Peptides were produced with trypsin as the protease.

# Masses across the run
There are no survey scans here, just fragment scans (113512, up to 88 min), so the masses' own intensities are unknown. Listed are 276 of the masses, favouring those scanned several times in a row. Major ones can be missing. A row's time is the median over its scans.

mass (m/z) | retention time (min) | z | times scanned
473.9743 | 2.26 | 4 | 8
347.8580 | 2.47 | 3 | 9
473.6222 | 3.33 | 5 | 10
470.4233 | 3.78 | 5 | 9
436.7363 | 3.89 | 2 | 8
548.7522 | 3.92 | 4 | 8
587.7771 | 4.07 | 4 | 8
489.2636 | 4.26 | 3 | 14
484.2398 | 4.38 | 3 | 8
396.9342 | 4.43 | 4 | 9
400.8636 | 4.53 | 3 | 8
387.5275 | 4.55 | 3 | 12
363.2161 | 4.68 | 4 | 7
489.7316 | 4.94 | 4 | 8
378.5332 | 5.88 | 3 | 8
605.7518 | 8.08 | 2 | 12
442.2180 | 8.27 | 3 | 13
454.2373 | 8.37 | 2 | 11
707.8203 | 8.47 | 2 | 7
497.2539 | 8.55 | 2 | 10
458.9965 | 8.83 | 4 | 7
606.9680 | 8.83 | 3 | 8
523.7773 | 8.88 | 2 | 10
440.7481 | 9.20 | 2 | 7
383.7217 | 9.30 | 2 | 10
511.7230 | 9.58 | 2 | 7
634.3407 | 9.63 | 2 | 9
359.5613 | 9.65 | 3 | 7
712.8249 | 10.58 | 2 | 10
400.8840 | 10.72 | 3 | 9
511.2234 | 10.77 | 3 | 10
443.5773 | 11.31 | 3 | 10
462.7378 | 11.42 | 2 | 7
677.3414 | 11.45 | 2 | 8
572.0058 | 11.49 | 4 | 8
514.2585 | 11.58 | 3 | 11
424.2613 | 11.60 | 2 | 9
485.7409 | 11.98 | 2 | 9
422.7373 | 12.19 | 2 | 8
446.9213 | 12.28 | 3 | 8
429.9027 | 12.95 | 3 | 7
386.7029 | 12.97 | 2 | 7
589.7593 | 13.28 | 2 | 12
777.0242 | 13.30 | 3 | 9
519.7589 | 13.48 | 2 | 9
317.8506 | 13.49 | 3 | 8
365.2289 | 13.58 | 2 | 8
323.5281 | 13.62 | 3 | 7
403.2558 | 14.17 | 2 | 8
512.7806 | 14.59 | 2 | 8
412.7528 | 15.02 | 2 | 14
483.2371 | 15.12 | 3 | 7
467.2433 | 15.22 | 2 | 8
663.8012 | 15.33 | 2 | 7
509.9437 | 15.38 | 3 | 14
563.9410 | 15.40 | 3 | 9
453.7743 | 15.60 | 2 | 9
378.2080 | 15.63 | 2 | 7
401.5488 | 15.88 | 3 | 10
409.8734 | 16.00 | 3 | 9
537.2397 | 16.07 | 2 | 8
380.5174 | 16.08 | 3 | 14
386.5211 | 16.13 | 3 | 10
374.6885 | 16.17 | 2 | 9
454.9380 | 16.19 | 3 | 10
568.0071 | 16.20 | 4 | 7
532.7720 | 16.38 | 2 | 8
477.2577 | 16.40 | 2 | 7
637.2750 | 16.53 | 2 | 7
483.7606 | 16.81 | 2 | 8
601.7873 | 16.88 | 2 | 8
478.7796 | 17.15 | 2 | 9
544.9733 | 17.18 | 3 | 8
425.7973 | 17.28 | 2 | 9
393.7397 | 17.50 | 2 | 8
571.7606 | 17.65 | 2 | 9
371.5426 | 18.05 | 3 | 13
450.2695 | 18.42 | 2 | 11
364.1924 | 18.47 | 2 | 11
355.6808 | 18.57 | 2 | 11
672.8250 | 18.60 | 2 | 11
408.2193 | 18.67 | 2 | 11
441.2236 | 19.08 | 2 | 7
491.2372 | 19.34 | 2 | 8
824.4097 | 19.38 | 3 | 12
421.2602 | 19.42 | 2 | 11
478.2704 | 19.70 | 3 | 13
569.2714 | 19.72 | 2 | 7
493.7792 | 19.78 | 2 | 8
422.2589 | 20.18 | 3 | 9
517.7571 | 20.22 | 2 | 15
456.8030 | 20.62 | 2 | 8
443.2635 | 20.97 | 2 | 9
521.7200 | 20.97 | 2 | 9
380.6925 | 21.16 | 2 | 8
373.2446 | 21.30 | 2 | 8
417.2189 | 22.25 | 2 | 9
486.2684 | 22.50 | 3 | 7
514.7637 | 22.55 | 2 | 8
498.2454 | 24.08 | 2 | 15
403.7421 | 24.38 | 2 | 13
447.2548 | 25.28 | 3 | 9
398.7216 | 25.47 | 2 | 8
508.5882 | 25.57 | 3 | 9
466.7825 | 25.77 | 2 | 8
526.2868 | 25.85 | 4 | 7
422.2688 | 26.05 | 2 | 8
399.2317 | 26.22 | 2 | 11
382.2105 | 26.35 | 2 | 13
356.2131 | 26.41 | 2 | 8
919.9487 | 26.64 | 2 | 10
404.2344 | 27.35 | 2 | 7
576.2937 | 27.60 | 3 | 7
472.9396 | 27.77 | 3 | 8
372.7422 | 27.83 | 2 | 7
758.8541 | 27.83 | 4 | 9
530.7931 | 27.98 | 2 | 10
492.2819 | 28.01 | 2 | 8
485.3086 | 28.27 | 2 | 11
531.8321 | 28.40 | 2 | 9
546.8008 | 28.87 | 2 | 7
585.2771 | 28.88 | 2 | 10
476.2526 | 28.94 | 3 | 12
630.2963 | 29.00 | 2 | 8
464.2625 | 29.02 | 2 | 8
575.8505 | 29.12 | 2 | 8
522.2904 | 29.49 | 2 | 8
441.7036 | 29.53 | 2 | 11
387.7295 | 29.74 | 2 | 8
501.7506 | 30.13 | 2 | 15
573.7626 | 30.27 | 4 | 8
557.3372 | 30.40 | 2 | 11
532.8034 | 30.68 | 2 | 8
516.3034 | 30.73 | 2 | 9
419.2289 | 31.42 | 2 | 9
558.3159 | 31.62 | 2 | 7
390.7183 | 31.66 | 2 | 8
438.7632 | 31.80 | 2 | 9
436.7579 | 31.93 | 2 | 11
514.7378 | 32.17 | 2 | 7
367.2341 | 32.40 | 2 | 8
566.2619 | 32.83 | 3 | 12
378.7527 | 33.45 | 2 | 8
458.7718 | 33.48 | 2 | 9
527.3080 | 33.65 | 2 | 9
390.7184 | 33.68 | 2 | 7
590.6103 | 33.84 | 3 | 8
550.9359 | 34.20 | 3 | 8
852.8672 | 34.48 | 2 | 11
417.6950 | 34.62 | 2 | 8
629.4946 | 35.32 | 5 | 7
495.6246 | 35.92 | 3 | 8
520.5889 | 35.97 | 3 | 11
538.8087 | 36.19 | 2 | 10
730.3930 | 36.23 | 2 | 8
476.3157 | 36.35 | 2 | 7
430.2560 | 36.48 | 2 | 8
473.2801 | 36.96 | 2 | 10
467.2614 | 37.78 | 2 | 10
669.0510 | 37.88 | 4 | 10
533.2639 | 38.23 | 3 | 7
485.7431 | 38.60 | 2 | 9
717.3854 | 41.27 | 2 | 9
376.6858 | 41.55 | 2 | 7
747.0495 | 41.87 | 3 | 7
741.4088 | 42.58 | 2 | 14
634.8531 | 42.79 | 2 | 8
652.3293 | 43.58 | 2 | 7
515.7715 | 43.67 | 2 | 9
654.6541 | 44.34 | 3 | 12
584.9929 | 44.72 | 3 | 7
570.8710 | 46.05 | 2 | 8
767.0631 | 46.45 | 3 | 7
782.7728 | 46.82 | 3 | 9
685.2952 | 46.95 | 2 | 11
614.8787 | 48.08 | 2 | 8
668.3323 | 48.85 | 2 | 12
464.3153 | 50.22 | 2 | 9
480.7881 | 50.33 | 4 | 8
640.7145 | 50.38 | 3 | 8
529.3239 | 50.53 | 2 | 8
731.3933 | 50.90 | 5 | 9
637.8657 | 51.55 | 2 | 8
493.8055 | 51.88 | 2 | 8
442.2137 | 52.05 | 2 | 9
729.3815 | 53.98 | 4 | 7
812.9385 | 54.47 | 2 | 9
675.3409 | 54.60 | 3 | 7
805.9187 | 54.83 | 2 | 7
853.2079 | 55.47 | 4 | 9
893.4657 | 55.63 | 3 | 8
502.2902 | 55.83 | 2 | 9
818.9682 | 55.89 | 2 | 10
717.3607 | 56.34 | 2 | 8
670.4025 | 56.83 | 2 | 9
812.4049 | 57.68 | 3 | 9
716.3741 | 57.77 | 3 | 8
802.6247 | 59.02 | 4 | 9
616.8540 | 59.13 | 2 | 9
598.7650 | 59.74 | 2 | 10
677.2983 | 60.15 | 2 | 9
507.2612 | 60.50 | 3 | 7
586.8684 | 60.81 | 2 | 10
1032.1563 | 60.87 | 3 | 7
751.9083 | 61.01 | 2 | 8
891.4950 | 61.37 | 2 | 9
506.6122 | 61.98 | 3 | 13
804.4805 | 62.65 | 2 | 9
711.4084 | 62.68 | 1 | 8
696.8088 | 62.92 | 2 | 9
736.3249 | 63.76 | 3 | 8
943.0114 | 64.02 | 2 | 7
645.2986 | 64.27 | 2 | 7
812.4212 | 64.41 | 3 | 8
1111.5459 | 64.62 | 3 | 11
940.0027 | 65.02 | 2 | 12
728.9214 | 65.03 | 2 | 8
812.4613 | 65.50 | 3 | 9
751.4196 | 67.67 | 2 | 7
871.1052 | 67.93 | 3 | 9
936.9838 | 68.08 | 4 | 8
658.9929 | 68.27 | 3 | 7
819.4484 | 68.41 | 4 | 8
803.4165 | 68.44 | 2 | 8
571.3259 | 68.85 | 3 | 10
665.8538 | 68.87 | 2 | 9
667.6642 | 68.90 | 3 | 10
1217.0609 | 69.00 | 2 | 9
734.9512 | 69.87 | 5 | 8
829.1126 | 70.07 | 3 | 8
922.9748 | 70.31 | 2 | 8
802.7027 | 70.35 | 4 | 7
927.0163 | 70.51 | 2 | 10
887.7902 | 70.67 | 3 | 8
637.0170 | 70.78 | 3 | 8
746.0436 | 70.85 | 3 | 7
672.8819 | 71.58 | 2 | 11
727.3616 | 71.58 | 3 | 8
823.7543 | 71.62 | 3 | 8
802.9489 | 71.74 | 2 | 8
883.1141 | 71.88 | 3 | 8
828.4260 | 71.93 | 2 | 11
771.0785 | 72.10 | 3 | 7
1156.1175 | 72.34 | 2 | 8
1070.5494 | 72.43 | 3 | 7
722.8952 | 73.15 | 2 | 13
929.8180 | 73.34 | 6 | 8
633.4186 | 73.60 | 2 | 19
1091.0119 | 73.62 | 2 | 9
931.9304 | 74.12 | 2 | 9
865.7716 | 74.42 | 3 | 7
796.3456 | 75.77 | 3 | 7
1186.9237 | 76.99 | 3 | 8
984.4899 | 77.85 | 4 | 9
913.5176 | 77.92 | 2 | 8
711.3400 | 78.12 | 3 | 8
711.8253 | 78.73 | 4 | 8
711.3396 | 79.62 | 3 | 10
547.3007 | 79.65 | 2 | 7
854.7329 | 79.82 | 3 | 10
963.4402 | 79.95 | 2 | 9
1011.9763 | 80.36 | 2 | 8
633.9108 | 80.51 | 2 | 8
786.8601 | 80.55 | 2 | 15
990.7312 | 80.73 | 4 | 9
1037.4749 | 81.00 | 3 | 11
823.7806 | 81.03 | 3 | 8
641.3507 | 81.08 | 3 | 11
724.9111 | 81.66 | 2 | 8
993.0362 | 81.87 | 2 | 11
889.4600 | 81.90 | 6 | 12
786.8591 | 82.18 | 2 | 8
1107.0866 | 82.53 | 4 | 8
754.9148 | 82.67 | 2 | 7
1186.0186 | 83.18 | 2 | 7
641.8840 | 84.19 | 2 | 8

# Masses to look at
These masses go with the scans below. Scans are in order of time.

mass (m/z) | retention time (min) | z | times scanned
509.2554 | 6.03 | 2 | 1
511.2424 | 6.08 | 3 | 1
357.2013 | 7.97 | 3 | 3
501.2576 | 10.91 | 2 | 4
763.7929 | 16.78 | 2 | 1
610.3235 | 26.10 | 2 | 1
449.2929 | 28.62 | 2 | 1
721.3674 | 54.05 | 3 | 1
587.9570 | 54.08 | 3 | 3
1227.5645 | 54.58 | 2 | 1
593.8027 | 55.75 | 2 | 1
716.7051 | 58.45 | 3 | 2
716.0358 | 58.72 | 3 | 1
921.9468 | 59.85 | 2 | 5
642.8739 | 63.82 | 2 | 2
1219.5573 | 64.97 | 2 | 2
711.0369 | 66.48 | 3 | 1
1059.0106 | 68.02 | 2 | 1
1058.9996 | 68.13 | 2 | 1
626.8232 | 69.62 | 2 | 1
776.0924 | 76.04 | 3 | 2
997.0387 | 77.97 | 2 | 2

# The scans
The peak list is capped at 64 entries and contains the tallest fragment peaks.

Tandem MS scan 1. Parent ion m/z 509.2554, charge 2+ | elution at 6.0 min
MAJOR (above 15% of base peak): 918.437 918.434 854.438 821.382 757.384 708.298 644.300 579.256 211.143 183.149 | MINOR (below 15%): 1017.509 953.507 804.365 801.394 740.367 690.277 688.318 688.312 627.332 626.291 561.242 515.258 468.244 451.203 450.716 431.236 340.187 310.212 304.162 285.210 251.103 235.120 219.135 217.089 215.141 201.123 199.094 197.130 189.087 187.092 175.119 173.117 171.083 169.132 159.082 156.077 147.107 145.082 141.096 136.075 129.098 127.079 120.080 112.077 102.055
Marked peaks:
175.119: y1
304.162: y2
579.256: y4
708.298: y5
821.382: y6
918.434: y7
197.130: b2
310.212: b3
515.258: y4-CH4SO
561.242: y4-H2O
644.300: y5-CH4SO
757.384: y6-CH4SO
854.438: y7-CH4SO
450.716: y7-H2O++
169.132: a2
1017.509: precursor
340.187: PLE internal
468.244: PLEQ internal
102.055: imm E
Top hit: VPLEQM[Oxidation]ER
Reliability: firm, 99%

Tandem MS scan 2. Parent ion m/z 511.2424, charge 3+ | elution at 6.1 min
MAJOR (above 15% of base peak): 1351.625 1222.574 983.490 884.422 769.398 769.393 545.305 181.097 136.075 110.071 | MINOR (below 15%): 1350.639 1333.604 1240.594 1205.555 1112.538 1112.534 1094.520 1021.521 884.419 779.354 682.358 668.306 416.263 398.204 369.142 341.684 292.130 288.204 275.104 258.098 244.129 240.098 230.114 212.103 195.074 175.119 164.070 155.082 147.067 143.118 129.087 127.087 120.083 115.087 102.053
Marked peaks:
175.119: y1
288.204: y2
416.263: y3
545.305: y4
682.358: y5
341.684: y5++
769.393: y6
884.422: y7
983.490: y8
1112.534: y9
1240.594: y10
292.130: b2
1094.520: y9-H2O
1222.574: y10-H2O
1350.639: y11-H2O
1351.625: y11-NH3
275.104: b2-NH3
110.071: imm H
136.075: imm Y
Top hit: YQQEVDSHEQLR
Reliability: firm, 99%

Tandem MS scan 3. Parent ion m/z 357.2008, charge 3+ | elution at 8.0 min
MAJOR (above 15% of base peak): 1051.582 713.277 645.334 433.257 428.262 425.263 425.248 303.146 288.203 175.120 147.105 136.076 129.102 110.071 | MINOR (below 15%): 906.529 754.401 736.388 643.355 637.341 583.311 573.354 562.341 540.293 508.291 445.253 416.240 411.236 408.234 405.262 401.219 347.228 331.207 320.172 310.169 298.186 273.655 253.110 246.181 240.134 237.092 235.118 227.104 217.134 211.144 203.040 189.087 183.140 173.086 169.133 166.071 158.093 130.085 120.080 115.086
Marked peaks:
175.120: y1
288.203: y2
425.263: y3
540.293: y4
637.341: y5
906.529: y7
320.172: b2
433.257: b3
217.134: b3++
645.334: b5
158.093: y1-NH3
408.234: y3-NH3
310.169: y5-H2O++
445.253: y7-NH3++
303.146: b2-NH3
405.262: a3
110.071: imm H
136.076: imm Y
Top hit: YRLPDHLR
Reliability: firm, 99%

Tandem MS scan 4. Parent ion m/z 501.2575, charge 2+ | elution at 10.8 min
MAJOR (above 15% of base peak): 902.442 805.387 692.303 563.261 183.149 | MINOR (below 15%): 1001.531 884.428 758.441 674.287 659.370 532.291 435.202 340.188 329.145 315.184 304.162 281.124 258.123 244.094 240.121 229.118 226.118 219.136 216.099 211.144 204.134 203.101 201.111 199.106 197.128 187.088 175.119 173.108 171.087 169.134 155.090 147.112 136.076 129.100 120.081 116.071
Relative to scan 1, this peptide measures about 16.00 Da lighter. Recurring here: scan 1's b2, y1 and y2. Moved by the same mass: that scan's y4 to 563.261, y5 to 692.303, y6 to 805.387, y7 to 902.442.
Marked peaks:
175.119: y1
304.162: y2
435.202: y3
563.261: y4
692.303: y5
805.387: y6
902.442: y7
197.128: b2
674.287: y5-H2O
884.428: y7-H2O
169.134: a2
183.149: PL-CO internal
211.144: PL internal
340.188: PLE internal
Top hit: VPLEQMER
Reliability: firm, 99%

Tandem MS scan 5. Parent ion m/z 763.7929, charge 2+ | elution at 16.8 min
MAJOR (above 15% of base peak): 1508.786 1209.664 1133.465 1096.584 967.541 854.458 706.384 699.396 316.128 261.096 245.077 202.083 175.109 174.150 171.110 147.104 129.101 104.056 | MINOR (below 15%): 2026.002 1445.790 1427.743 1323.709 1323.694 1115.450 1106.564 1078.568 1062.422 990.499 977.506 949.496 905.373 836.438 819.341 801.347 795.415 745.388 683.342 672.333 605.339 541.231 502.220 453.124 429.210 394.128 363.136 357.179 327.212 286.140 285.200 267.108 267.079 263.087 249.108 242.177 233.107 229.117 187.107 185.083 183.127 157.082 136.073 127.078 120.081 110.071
Marked peaks:
263.087: y2
394.128: y3
229.117: b2
286.140: b3
502.220: b5
819.341: b8
1062.422: b10
1133.465: b11
245.077: y2-H2O
1115.450: b11-H2O
Top hit: DIGSESTEDQAMED
Reliability: good, 90%

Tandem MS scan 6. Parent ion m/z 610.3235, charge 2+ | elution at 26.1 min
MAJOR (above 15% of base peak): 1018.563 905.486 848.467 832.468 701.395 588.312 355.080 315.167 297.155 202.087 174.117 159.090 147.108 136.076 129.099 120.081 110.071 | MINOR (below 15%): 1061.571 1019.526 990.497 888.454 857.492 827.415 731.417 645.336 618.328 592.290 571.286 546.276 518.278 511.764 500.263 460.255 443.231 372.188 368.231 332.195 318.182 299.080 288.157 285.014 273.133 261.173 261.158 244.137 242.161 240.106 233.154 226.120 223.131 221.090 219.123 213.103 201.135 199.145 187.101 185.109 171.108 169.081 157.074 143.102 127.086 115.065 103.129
Marked peaks:
261.158: y2
332.195: y3
460.255: y4
588.312: y5
701.395: y6
848.467: y7
905.486: y8
1018.563: y9
315.167: b3
372.188: b4
888.454: b8
443.231: y4-NH3
571.286: y5-NH3
297.155: b3-H2O
318.182: LGF internal
120.081: imm F
Top hit: NSLGFLQQANK
Reliability: firm, 99%

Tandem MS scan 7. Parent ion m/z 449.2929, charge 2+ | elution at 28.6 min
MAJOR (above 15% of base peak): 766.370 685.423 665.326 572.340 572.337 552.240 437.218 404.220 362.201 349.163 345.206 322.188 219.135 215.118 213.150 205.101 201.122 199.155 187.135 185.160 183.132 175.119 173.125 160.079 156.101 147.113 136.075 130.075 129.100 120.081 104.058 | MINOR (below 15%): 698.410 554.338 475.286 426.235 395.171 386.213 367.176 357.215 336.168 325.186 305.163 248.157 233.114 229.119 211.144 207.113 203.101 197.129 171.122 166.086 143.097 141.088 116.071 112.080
Marked peaks:
147.113: y1
248.157: y2
362.201: y3
475.286: y4
572.340: y5
685.423: y6
129.100: y1-H2O
Top hit: VLLPLNTK
Reliability: firm, 99%

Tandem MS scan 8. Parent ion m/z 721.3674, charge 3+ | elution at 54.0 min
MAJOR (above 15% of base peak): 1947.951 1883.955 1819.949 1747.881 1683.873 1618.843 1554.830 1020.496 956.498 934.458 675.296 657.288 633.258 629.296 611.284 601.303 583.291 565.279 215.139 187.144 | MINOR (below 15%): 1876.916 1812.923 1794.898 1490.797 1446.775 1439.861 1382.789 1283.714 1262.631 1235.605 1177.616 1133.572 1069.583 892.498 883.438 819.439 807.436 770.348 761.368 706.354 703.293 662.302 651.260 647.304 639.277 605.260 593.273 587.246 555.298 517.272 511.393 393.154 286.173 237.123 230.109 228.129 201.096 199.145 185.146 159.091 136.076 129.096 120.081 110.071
Marked peaks:
770.348: y6
883.438: y7
1020.496: y8
1133.572: y9
1446.775: y12
1618.843: y14
1747.881: y15
1876.916: y16
1947.951: y17
215.139: b2
286.173: b3
706.354: y6-CH4SO
819.439: y7-CH4SO
956.498: y8-CH4SO
1069.583: y9-CH4SO
1283.714: y11-CH4SO
1382.789: y12-CH4SO
1554.830: y14-CH4SO
1683.873: y15-CH4SO
1812.923: y16-CH4SO
1883.955: y17-CH4SO
187.144: a2
110.071: imm H
Top hit: TLAEEGDVTLLHLTM[Oxidation]LSM[Oxidation]R
Reliability: firm, 99%

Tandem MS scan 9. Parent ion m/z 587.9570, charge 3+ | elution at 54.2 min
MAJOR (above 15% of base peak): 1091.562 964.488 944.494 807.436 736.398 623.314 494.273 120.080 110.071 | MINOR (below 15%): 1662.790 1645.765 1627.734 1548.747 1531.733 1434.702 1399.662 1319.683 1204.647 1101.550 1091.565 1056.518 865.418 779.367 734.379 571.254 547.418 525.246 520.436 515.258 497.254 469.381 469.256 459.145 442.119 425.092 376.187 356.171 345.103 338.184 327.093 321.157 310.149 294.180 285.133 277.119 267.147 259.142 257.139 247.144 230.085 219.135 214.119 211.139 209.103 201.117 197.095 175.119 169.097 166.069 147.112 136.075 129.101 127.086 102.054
Marked peaks:
175.119: y1
338.184: y2
494.273: y4
623.314: y5
736.398: y6
807.436: y7
944.494: y8
1091.562: y9
1204.647: y10
1319.683: y11
1434.702: y12
1548.747: y13
1662.790: y14
214.119: b2
321.157: y2-NH3
1531.733: y13-NH3
1645.765: y14-NH3
197.095: b2-NH3
310.149: b3-H2O
209.103: HA internal
257.139: FH-CO internal
285.133: FH internal
345.103: NDD internal
356.171: FHA internal
376.187: DIF internal
459.145: NNDD internal
469.256: IFHA internal
102.054: imm E
110.071: imm H
120.080: imm F
136.075: imm Y
Top hit: VNNDDIFHALEGVYR
Reliability: firm, 99%

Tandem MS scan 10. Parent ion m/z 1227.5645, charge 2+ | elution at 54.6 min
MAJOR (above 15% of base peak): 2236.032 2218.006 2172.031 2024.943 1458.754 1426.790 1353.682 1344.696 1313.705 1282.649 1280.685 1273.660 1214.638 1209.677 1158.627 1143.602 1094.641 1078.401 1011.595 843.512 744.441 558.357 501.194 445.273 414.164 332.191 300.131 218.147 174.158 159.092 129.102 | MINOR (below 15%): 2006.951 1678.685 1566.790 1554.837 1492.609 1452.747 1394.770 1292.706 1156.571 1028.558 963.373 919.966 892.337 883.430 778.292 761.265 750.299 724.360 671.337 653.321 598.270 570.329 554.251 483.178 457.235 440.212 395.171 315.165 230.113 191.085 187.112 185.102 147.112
Marked peaks:
147.112: y1
218.147: y2
332.191: y3
445.273: y4
558.357: y5
744.441: y6
843.512: y7
1011.595: y9
1158.627: y10
1273.660: y11
1344.696: y12
1458.754: y13
2236.032: y21
129.102: y1-H2O
315.165: y3-NH3
2172.031: y21-CH4SO
2218.006: y21-H2O
191.085: a2
414.164: PSDN internal
501.194: PSDNS internal
159.092: imm W
Top hit: SMPSDNSGGYNADM[Oxidation]PAVWLLNAK
Reliability: firm, 99%

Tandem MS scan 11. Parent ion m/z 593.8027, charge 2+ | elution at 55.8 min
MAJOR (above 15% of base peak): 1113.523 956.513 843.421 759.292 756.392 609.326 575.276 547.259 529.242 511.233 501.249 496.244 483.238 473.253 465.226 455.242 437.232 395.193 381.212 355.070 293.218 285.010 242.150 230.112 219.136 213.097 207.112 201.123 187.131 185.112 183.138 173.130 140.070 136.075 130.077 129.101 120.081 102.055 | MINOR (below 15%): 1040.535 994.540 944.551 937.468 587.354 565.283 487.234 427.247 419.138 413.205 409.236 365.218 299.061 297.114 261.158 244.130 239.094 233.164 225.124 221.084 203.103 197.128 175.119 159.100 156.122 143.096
Marked peaks:
381.212: y3
496.244: y4
609.326: y5
756.392: y6
843.421: y7
956.513: y8
129.101: y1-H2O
1040.535: y9-NH3
413.205: b4-H2O
102.055: a1
203.103: a2
120.081: imm F
Top hit: ETLSFLDSFK
Reliability: firm, 99%

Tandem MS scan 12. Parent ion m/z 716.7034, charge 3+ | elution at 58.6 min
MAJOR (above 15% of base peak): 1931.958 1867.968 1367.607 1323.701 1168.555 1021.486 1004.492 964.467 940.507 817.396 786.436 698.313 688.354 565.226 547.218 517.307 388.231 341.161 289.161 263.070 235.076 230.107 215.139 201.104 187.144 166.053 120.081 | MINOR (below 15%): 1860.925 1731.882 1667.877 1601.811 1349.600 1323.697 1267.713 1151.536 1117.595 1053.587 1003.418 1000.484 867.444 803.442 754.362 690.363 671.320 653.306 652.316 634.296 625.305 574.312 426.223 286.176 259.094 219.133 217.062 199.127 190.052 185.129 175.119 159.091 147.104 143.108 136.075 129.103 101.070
Marked peaks:
175.119: y1
653.306: y5
754.362: y6
867.444: y7
1004.492: y8
1117.595: y9
1731.882: y15
1860.925: y16
1931.958: y17
215.139: b2
286.176: b3
690.363: y6-CH4SO
803.442: y7-CH4SO
940.507: y8-CH4SO
1053.587: y9-CH4SO
1267.713: y11-CH4SO
1667.877: y15-CH4SO
1867.968: y17-CH4SO
187.144: a2
Top hit: TLAEEGDVTLLHLTM[Oxidation]LSMR picked at isotope +2
Reliability: tentative, 60%
Other contenders: TLAEEGDVTLLHLTMLSM[Oxidation]R picked at isotope +2 - tentative, 40%
The peaks do not settle the modification site.

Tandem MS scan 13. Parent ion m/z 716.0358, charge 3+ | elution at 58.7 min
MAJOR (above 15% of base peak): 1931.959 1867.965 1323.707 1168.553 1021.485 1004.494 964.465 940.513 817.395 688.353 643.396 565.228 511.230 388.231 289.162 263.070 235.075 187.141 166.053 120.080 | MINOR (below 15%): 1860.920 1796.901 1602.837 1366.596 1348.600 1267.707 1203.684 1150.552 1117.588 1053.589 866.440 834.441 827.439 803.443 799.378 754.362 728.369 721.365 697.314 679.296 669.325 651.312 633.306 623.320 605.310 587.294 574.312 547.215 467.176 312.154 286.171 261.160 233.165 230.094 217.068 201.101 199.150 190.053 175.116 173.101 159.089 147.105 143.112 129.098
Relative to scan 8, this peptide measures about 15.99 Da lighter. The peaks in common include scan 8's b3. Moved by the same mass: that scan's y6 to 754.362, y8 to 1004.494, y9 to 1117.588, y14 to 1602.837, y16 to 1860.920.
Marked peaks:
175.116: y1
754.362: y6
1004.494: y8
1117.588: y9
1602.837: y14
866.440: y15++
1860.920: y16
1931.959: y17
286.171: b3
803.443: y7-CH4SO
1053.589: y9-CH4SO
834.441: y15-CH4SO++
1867.965: y17-CH4SO
187.141: a2
Top hit: TLAEEGDVTLLHLTM[Oxidation]LSMR
Reliability: tentative, 60%
Other contenders: TLAEEGDVTLLHLTMLSM[Oxidation]R - speculative, 30%
The peaks do not settle the modification site.

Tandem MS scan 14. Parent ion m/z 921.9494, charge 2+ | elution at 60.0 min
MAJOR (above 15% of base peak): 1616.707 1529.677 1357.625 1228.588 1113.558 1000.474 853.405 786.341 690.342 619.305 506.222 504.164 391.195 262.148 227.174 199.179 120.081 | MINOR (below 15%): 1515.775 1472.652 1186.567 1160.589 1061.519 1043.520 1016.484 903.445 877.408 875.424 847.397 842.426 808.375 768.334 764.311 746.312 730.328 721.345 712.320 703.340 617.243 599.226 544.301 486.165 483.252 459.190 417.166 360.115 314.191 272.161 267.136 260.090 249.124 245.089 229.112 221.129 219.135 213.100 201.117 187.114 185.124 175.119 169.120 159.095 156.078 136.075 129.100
Marked peaks:
175.119: y1
262.148: y2
391.195: y3
506.222: y4
619.305: y5
690.342: y6
853.405: y7
1000.474: y8
1113.558: y9
1228.588: y10
1357.625: y11
1472.652: y12
1529.677: y13
1616.707: y14
227.174: b2
730.328: b7
712.320: b7-H2O
199.179: a2
260.090: SGD internal
120.081: imm F
136.075: imm Y
Top hit: LISGDEDLFYALDESR
Reliability: good, 90%

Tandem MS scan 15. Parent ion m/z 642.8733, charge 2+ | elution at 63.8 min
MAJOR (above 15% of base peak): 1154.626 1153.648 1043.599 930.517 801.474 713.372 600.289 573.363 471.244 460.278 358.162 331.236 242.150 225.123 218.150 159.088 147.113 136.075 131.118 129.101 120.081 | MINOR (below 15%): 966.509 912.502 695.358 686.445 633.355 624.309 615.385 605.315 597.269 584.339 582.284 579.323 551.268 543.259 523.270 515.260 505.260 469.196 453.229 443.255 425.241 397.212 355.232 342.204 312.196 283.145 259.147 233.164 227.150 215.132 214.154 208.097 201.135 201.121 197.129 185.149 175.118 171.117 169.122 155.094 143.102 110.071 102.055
Marked peaks:
147.113: y1
218.150: y2
331.236: y3
460.278: y4
573.363: y5
686.445: y6
801.474: y7
930.517: y8
1043.599: y9
242.150: b2
355.232: b3
129.101: y1-H2O
201.121: y2-NH3
443.255: y4-NH3
912.502: y8-H2O
1153.648: y10-H2O
1154.626: y10-NH3
225.123: b2-NH3
582.284: b5-NH3
695.358: b6-NH3
214.154: a2
342.204: DII internal
358.162: LED internal
471.244: LEDI internal
102.055: imm E
Top hit: LQLEDIIEIAK
Reliability: firm, 99%

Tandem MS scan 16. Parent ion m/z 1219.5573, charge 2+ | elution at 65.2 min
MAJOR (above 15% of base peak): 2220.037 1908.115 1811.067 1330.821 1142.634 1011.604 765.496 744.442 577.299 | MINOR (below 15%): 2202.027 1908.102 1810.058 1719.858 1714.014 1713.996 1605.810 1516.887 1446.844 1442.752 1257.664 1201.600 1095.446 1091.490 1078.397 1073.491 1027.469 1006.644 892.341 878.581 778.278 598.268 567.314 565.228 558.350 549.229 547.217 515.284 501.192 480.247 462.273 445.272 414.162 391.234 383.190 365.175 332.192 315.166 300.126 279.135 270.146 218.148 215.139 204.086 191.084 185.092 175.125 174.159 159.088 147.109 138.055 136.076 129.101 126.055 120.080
Relative to scan 10, the neutral mass is about 16.01 Da lighter. Shared peaks include that scan's y2, y3, y4, y6 and y9. Shifted by that mass: that scan's y10 to 1142.634, y11 to 1257.664, y13 to 1442.752, y21 to 2220.037.
Marked peaks:
218.148: y2
332.192: y3
445.272: y4
744.442: y6
1011.604: y9
1142.634: y10
1257.664: y11
1442.752: y13
1605.810: y14
1719.858: y16
2220.037: y21
129.101: y1-H2O
315.166: y3-NH3
2202.027: y21-H2O
191.084: a2
414.162: PSDN internal
501.192: PSDNS internal
136.076: imm Y
Top hit: SMPSDNSGGYNADMPAVWLLNAK
Reliability: firm, 99%

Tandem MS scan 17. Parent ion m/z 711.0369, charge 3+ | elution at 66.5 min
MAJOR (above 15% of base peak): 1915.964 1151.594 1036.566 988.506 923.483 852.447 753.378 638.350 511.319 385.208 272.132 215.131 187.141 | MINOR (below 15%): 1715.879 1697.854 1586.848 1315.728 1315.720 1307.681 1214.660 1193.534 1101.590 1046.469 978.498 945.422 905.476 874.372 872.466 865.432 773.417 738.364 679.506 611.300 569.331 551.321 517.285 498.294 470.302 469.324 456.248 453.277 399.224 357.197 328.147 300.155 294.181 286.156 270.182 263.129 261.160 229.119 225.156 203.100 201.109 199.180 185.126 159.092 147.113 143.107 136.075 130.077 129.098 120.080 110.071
Marked peaks:
738.364: y6
988.506: y8
1101.590: y9
1315.720: y11
1586.848: y14
1715.879: y15
1915.964: y17
978.498: b18++
1697.854: y15-H2O
110.071: imm H
Top hit: TLAEEGDVTLLHLTMLSMR picked at isotope +1
Reliability: good, 85%
Other contenders: anything else - speculative, 15%

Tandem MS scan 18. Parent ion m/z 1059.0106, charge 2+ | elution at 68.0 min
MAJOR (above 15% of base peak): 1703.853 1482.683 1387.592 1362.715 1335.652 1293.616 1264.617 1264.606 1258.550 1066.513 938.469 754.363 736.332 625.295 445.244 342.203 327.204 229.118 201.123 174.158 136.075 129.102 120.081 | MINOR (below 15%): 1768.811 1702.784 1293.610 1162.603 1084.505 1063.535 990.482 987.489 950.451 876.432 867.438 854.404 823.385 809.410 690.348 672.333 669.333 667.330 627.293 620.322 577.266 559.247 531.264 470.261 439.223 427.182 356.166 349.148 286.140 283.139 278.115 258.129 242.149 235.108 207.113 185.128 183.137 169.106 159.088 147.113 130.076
Marked peaks:
147.113: y1
439.223: y3
625.295: y4
867.438: y6
938.469: y7
1293.610: y10
229.118: b2
342.203: b3
470.261: b5
690.348: b7
129.102: y1-H2O
736.332: y5-H2O
672.333: b7-H2O
201.123: a2
242.149: LAG internal
278.115: GYG internal
427.182: PEEA internal
136.075: imm Y
Top hit: DILAGYGMPEEAIEWYEK picked at isotope +3
Reliability: good, 90%

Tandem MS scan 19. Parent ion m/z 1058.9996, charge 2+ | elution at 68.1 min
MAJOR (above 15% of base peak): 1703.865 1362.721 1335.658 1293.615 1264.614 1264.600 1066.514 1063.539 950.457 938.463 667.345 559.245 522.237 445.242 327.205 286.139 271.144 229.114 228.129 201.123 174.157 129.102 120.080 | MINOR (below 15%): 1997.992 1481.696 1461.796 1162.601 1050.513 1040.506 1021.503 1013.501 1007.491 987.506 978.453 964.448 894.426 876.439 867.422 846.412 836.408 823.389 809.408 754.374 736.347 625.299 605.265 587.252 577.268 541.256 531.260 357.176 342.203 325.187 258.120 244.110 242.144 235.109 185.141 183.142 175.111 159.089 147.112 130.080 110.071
Marked peaks:
147.112: y1
625.299: y4
867.422: y6
938.463: y7
1293.615: y10
229.114: b2
342.203: b3
129.102: y1-H2O
201.123: a2
159.089: imm W
Top hit: DILAGYGMPEEAIEWYEK picked at isotope +3
Reliability: good, 90%

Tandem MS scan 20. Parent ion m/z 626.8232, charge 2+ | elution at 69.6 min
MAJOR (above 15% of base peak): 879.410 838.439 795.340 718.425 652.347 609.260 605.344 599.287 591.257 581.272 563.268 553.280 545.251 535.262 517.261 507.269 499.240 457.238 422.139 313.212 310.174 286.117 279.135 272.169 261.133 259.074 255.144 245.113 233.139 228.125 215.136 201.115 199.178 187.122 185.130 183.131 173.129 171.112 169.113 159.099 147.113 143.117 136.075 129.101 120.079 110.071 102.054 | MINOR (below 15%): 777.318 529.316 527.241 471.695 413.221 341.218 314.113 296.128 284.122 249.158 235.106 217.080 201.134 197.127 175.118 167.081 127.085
Marked peaks:
175.118: y1
272.169: y2
605.344: y5
718.425: y6
259.074: b2
422.139: b3
255.144: y2-NH3
136.075: imm Y
Top hit: [Gln->pyro-Glu]-QM[Oxidation]YLLGYLPR
Reliability: firm, 99%

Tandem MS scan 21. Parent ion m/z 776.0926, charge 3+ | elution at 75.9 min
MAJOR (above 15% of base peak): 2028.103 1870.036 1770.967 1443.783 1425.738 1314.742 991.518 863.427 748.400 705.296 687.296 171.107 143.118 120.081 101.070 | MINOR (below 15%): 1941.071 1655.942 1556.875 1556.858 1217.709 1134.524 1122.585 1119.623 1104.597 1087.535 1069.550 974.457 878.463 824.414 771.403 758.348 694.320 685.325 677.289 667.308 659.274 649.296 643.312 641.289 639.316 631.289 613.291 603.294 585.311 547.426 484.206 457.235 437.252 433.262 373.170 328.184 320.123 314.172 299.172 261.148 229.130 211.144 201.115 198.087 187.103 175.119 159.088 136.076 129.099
Marked peaks:
175.119: y1
437.252: y3
748.400: y6
863.427: y7
991.518: y8
1104.597: y9
1314.742: y11
1443.783: y12
1556.875: y13
1655.942: y14
1770.967: y15
1870.036: y16
1941.071: y17
2028.103: y18
299.172: b3
143.118: a2
211.144: PL internal
314.172: VDV internal
373.170: SAVD internal
101.070: imm Q
136.076: imm Y
Top hit: GLQSAVDVLEPLLKDPVDYVR
Reliability: firm, 99%

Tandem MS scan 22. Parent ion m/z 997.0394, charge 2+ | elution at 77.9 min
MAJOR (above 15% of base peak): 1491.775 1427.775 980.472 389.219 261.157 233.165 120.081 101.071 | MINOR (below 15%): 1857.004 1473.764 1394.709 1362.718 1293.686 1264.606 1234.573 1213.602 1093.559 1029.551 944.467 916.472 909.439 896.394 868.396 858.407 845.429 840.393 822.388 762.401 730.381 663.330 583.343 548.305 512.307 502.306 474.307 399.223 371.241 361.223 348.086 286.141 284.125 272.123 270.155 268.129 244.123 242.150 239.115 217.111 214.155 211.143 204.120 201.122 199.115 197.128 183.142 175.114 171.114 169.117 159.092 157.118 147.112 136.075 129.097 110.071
Marked peaks:
147.112: y1
548.305: y6
663.330: y7
762.401: y8
909.439: y9
980.472: y10
1093.559: y11
1293.686: y13
1394.709: y14
1491.775: y15
261.157: b2
389.219: b3
502.306: b4
916.472: y10-CH4SO
1473.764: y15-H2O
1427.775: b13-H2O
233.165: a2
361.223: a3
474.307: a4
171.114: IG internal
201.122: SL internal
211.143: IP internal
214.155: IQ-CO internal
242.150: IQ internal
268.129: PTS-H2O internal
286.141: PTS internal
399.223: IPTS internal
512.307: PTSLL internal
583.343: PTSLLA internal
101.071: imm Q
120.081: imm F
Top hit: FIQIPTSLLAM[Oxidation]VDSSIGGK
Reliability: firm, 99%

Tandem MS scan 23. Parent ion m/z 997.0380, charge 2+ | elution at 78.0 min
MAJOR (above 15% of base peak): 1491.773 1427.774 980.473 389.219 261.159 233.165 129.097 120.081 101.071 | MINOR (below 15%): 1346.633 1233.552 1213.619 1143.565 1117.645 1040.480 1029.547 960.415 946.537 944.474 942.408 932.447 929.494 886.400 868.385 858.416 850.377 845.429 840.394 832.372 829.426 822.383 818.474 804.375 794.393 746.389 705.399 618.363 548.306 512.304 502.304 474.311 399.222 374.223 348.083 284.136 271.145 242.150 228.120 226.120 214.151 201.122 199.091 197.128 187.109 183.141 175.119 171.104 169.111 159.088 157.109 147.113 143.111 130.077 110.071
The same precursor as scan 22 and at about the same time. Recurring here: that scan's b2, b3, b4, y1, y6, y10 and y15.
Marked peaks:
147.113: y1
548.306: y6
980.473: y10
1491.773: y15
746.389: y15++
261.159: b2
389.219: b3
502.304: b4
187.109: y2-NH3
1427.774: b13-H2O
233.165: a2
474.311: a4
201.122: SL internal
242.150: IQ internal
399.222: IPTS internal
101.071: imm Q
120.081: imm F
Top hit: FIQIPTSLLAM[Oxidation]VDSSIGGK
Reliability: good, 90%

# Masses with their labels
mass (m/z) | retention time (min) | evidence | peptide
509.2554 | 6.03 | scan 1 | VPLEQM[Oxidation]ER
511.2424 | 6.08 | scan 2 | YQQEVDSHEQLR
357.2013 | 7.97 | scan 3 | YRLPDHLR
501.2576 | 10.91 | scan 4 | VPLEQMER
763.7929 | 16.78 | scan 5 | DIGSESTEDQAMED
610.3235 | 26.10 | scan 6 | NSLGFLQQANK
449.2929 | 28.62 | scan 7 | VLLPLNTK
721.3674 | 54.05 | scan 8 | TLAEEGDVTLLHLTM[Oxidation]LSM[Oxidation]R
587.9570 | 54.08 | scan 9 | VNNDDIFHALEGVYR
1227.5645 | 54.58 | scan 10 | SMPSDNSGGYNADM[Oxidation]PAVWLLNAK
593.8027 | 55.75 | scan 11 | ETLSFLDSFK
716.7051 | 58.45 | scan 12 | TLAEEGDVTLLHLTM[Oxidation]LSMR picked at isotope +2 (site uncertain)
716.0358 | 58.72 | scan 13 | TLAEEGDVTLLHLTM[Oxidation]LSMR (site uncertain)
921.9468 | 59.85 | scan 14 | LISGDEDLFYALDESR
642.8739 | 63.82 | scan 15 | LQLEDIIEIAK
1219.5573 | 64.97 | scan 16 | SMPSDNSGGYNADMPAVWLLNAK
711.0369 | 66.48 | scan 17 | TLAEEGDVTLLHLTMLSMR picked at isotope +1
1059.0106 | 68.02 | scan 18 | DILAGYGMPEEAIEWYEK picked at isotope +3
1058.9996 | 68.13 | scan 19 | DILAGYGMPEEAIEWYEK picked at isotope +3
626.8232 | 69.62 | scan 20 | [Gln->pyro-Glu]-QM[Oxidation]YLLGYLPR
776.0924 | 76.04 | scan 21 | GLQSAVDVLEPLLKDPVDYVR
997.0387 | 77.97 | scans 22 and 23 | FIQIPTSLLAM[Oxidation]VDSSIGGK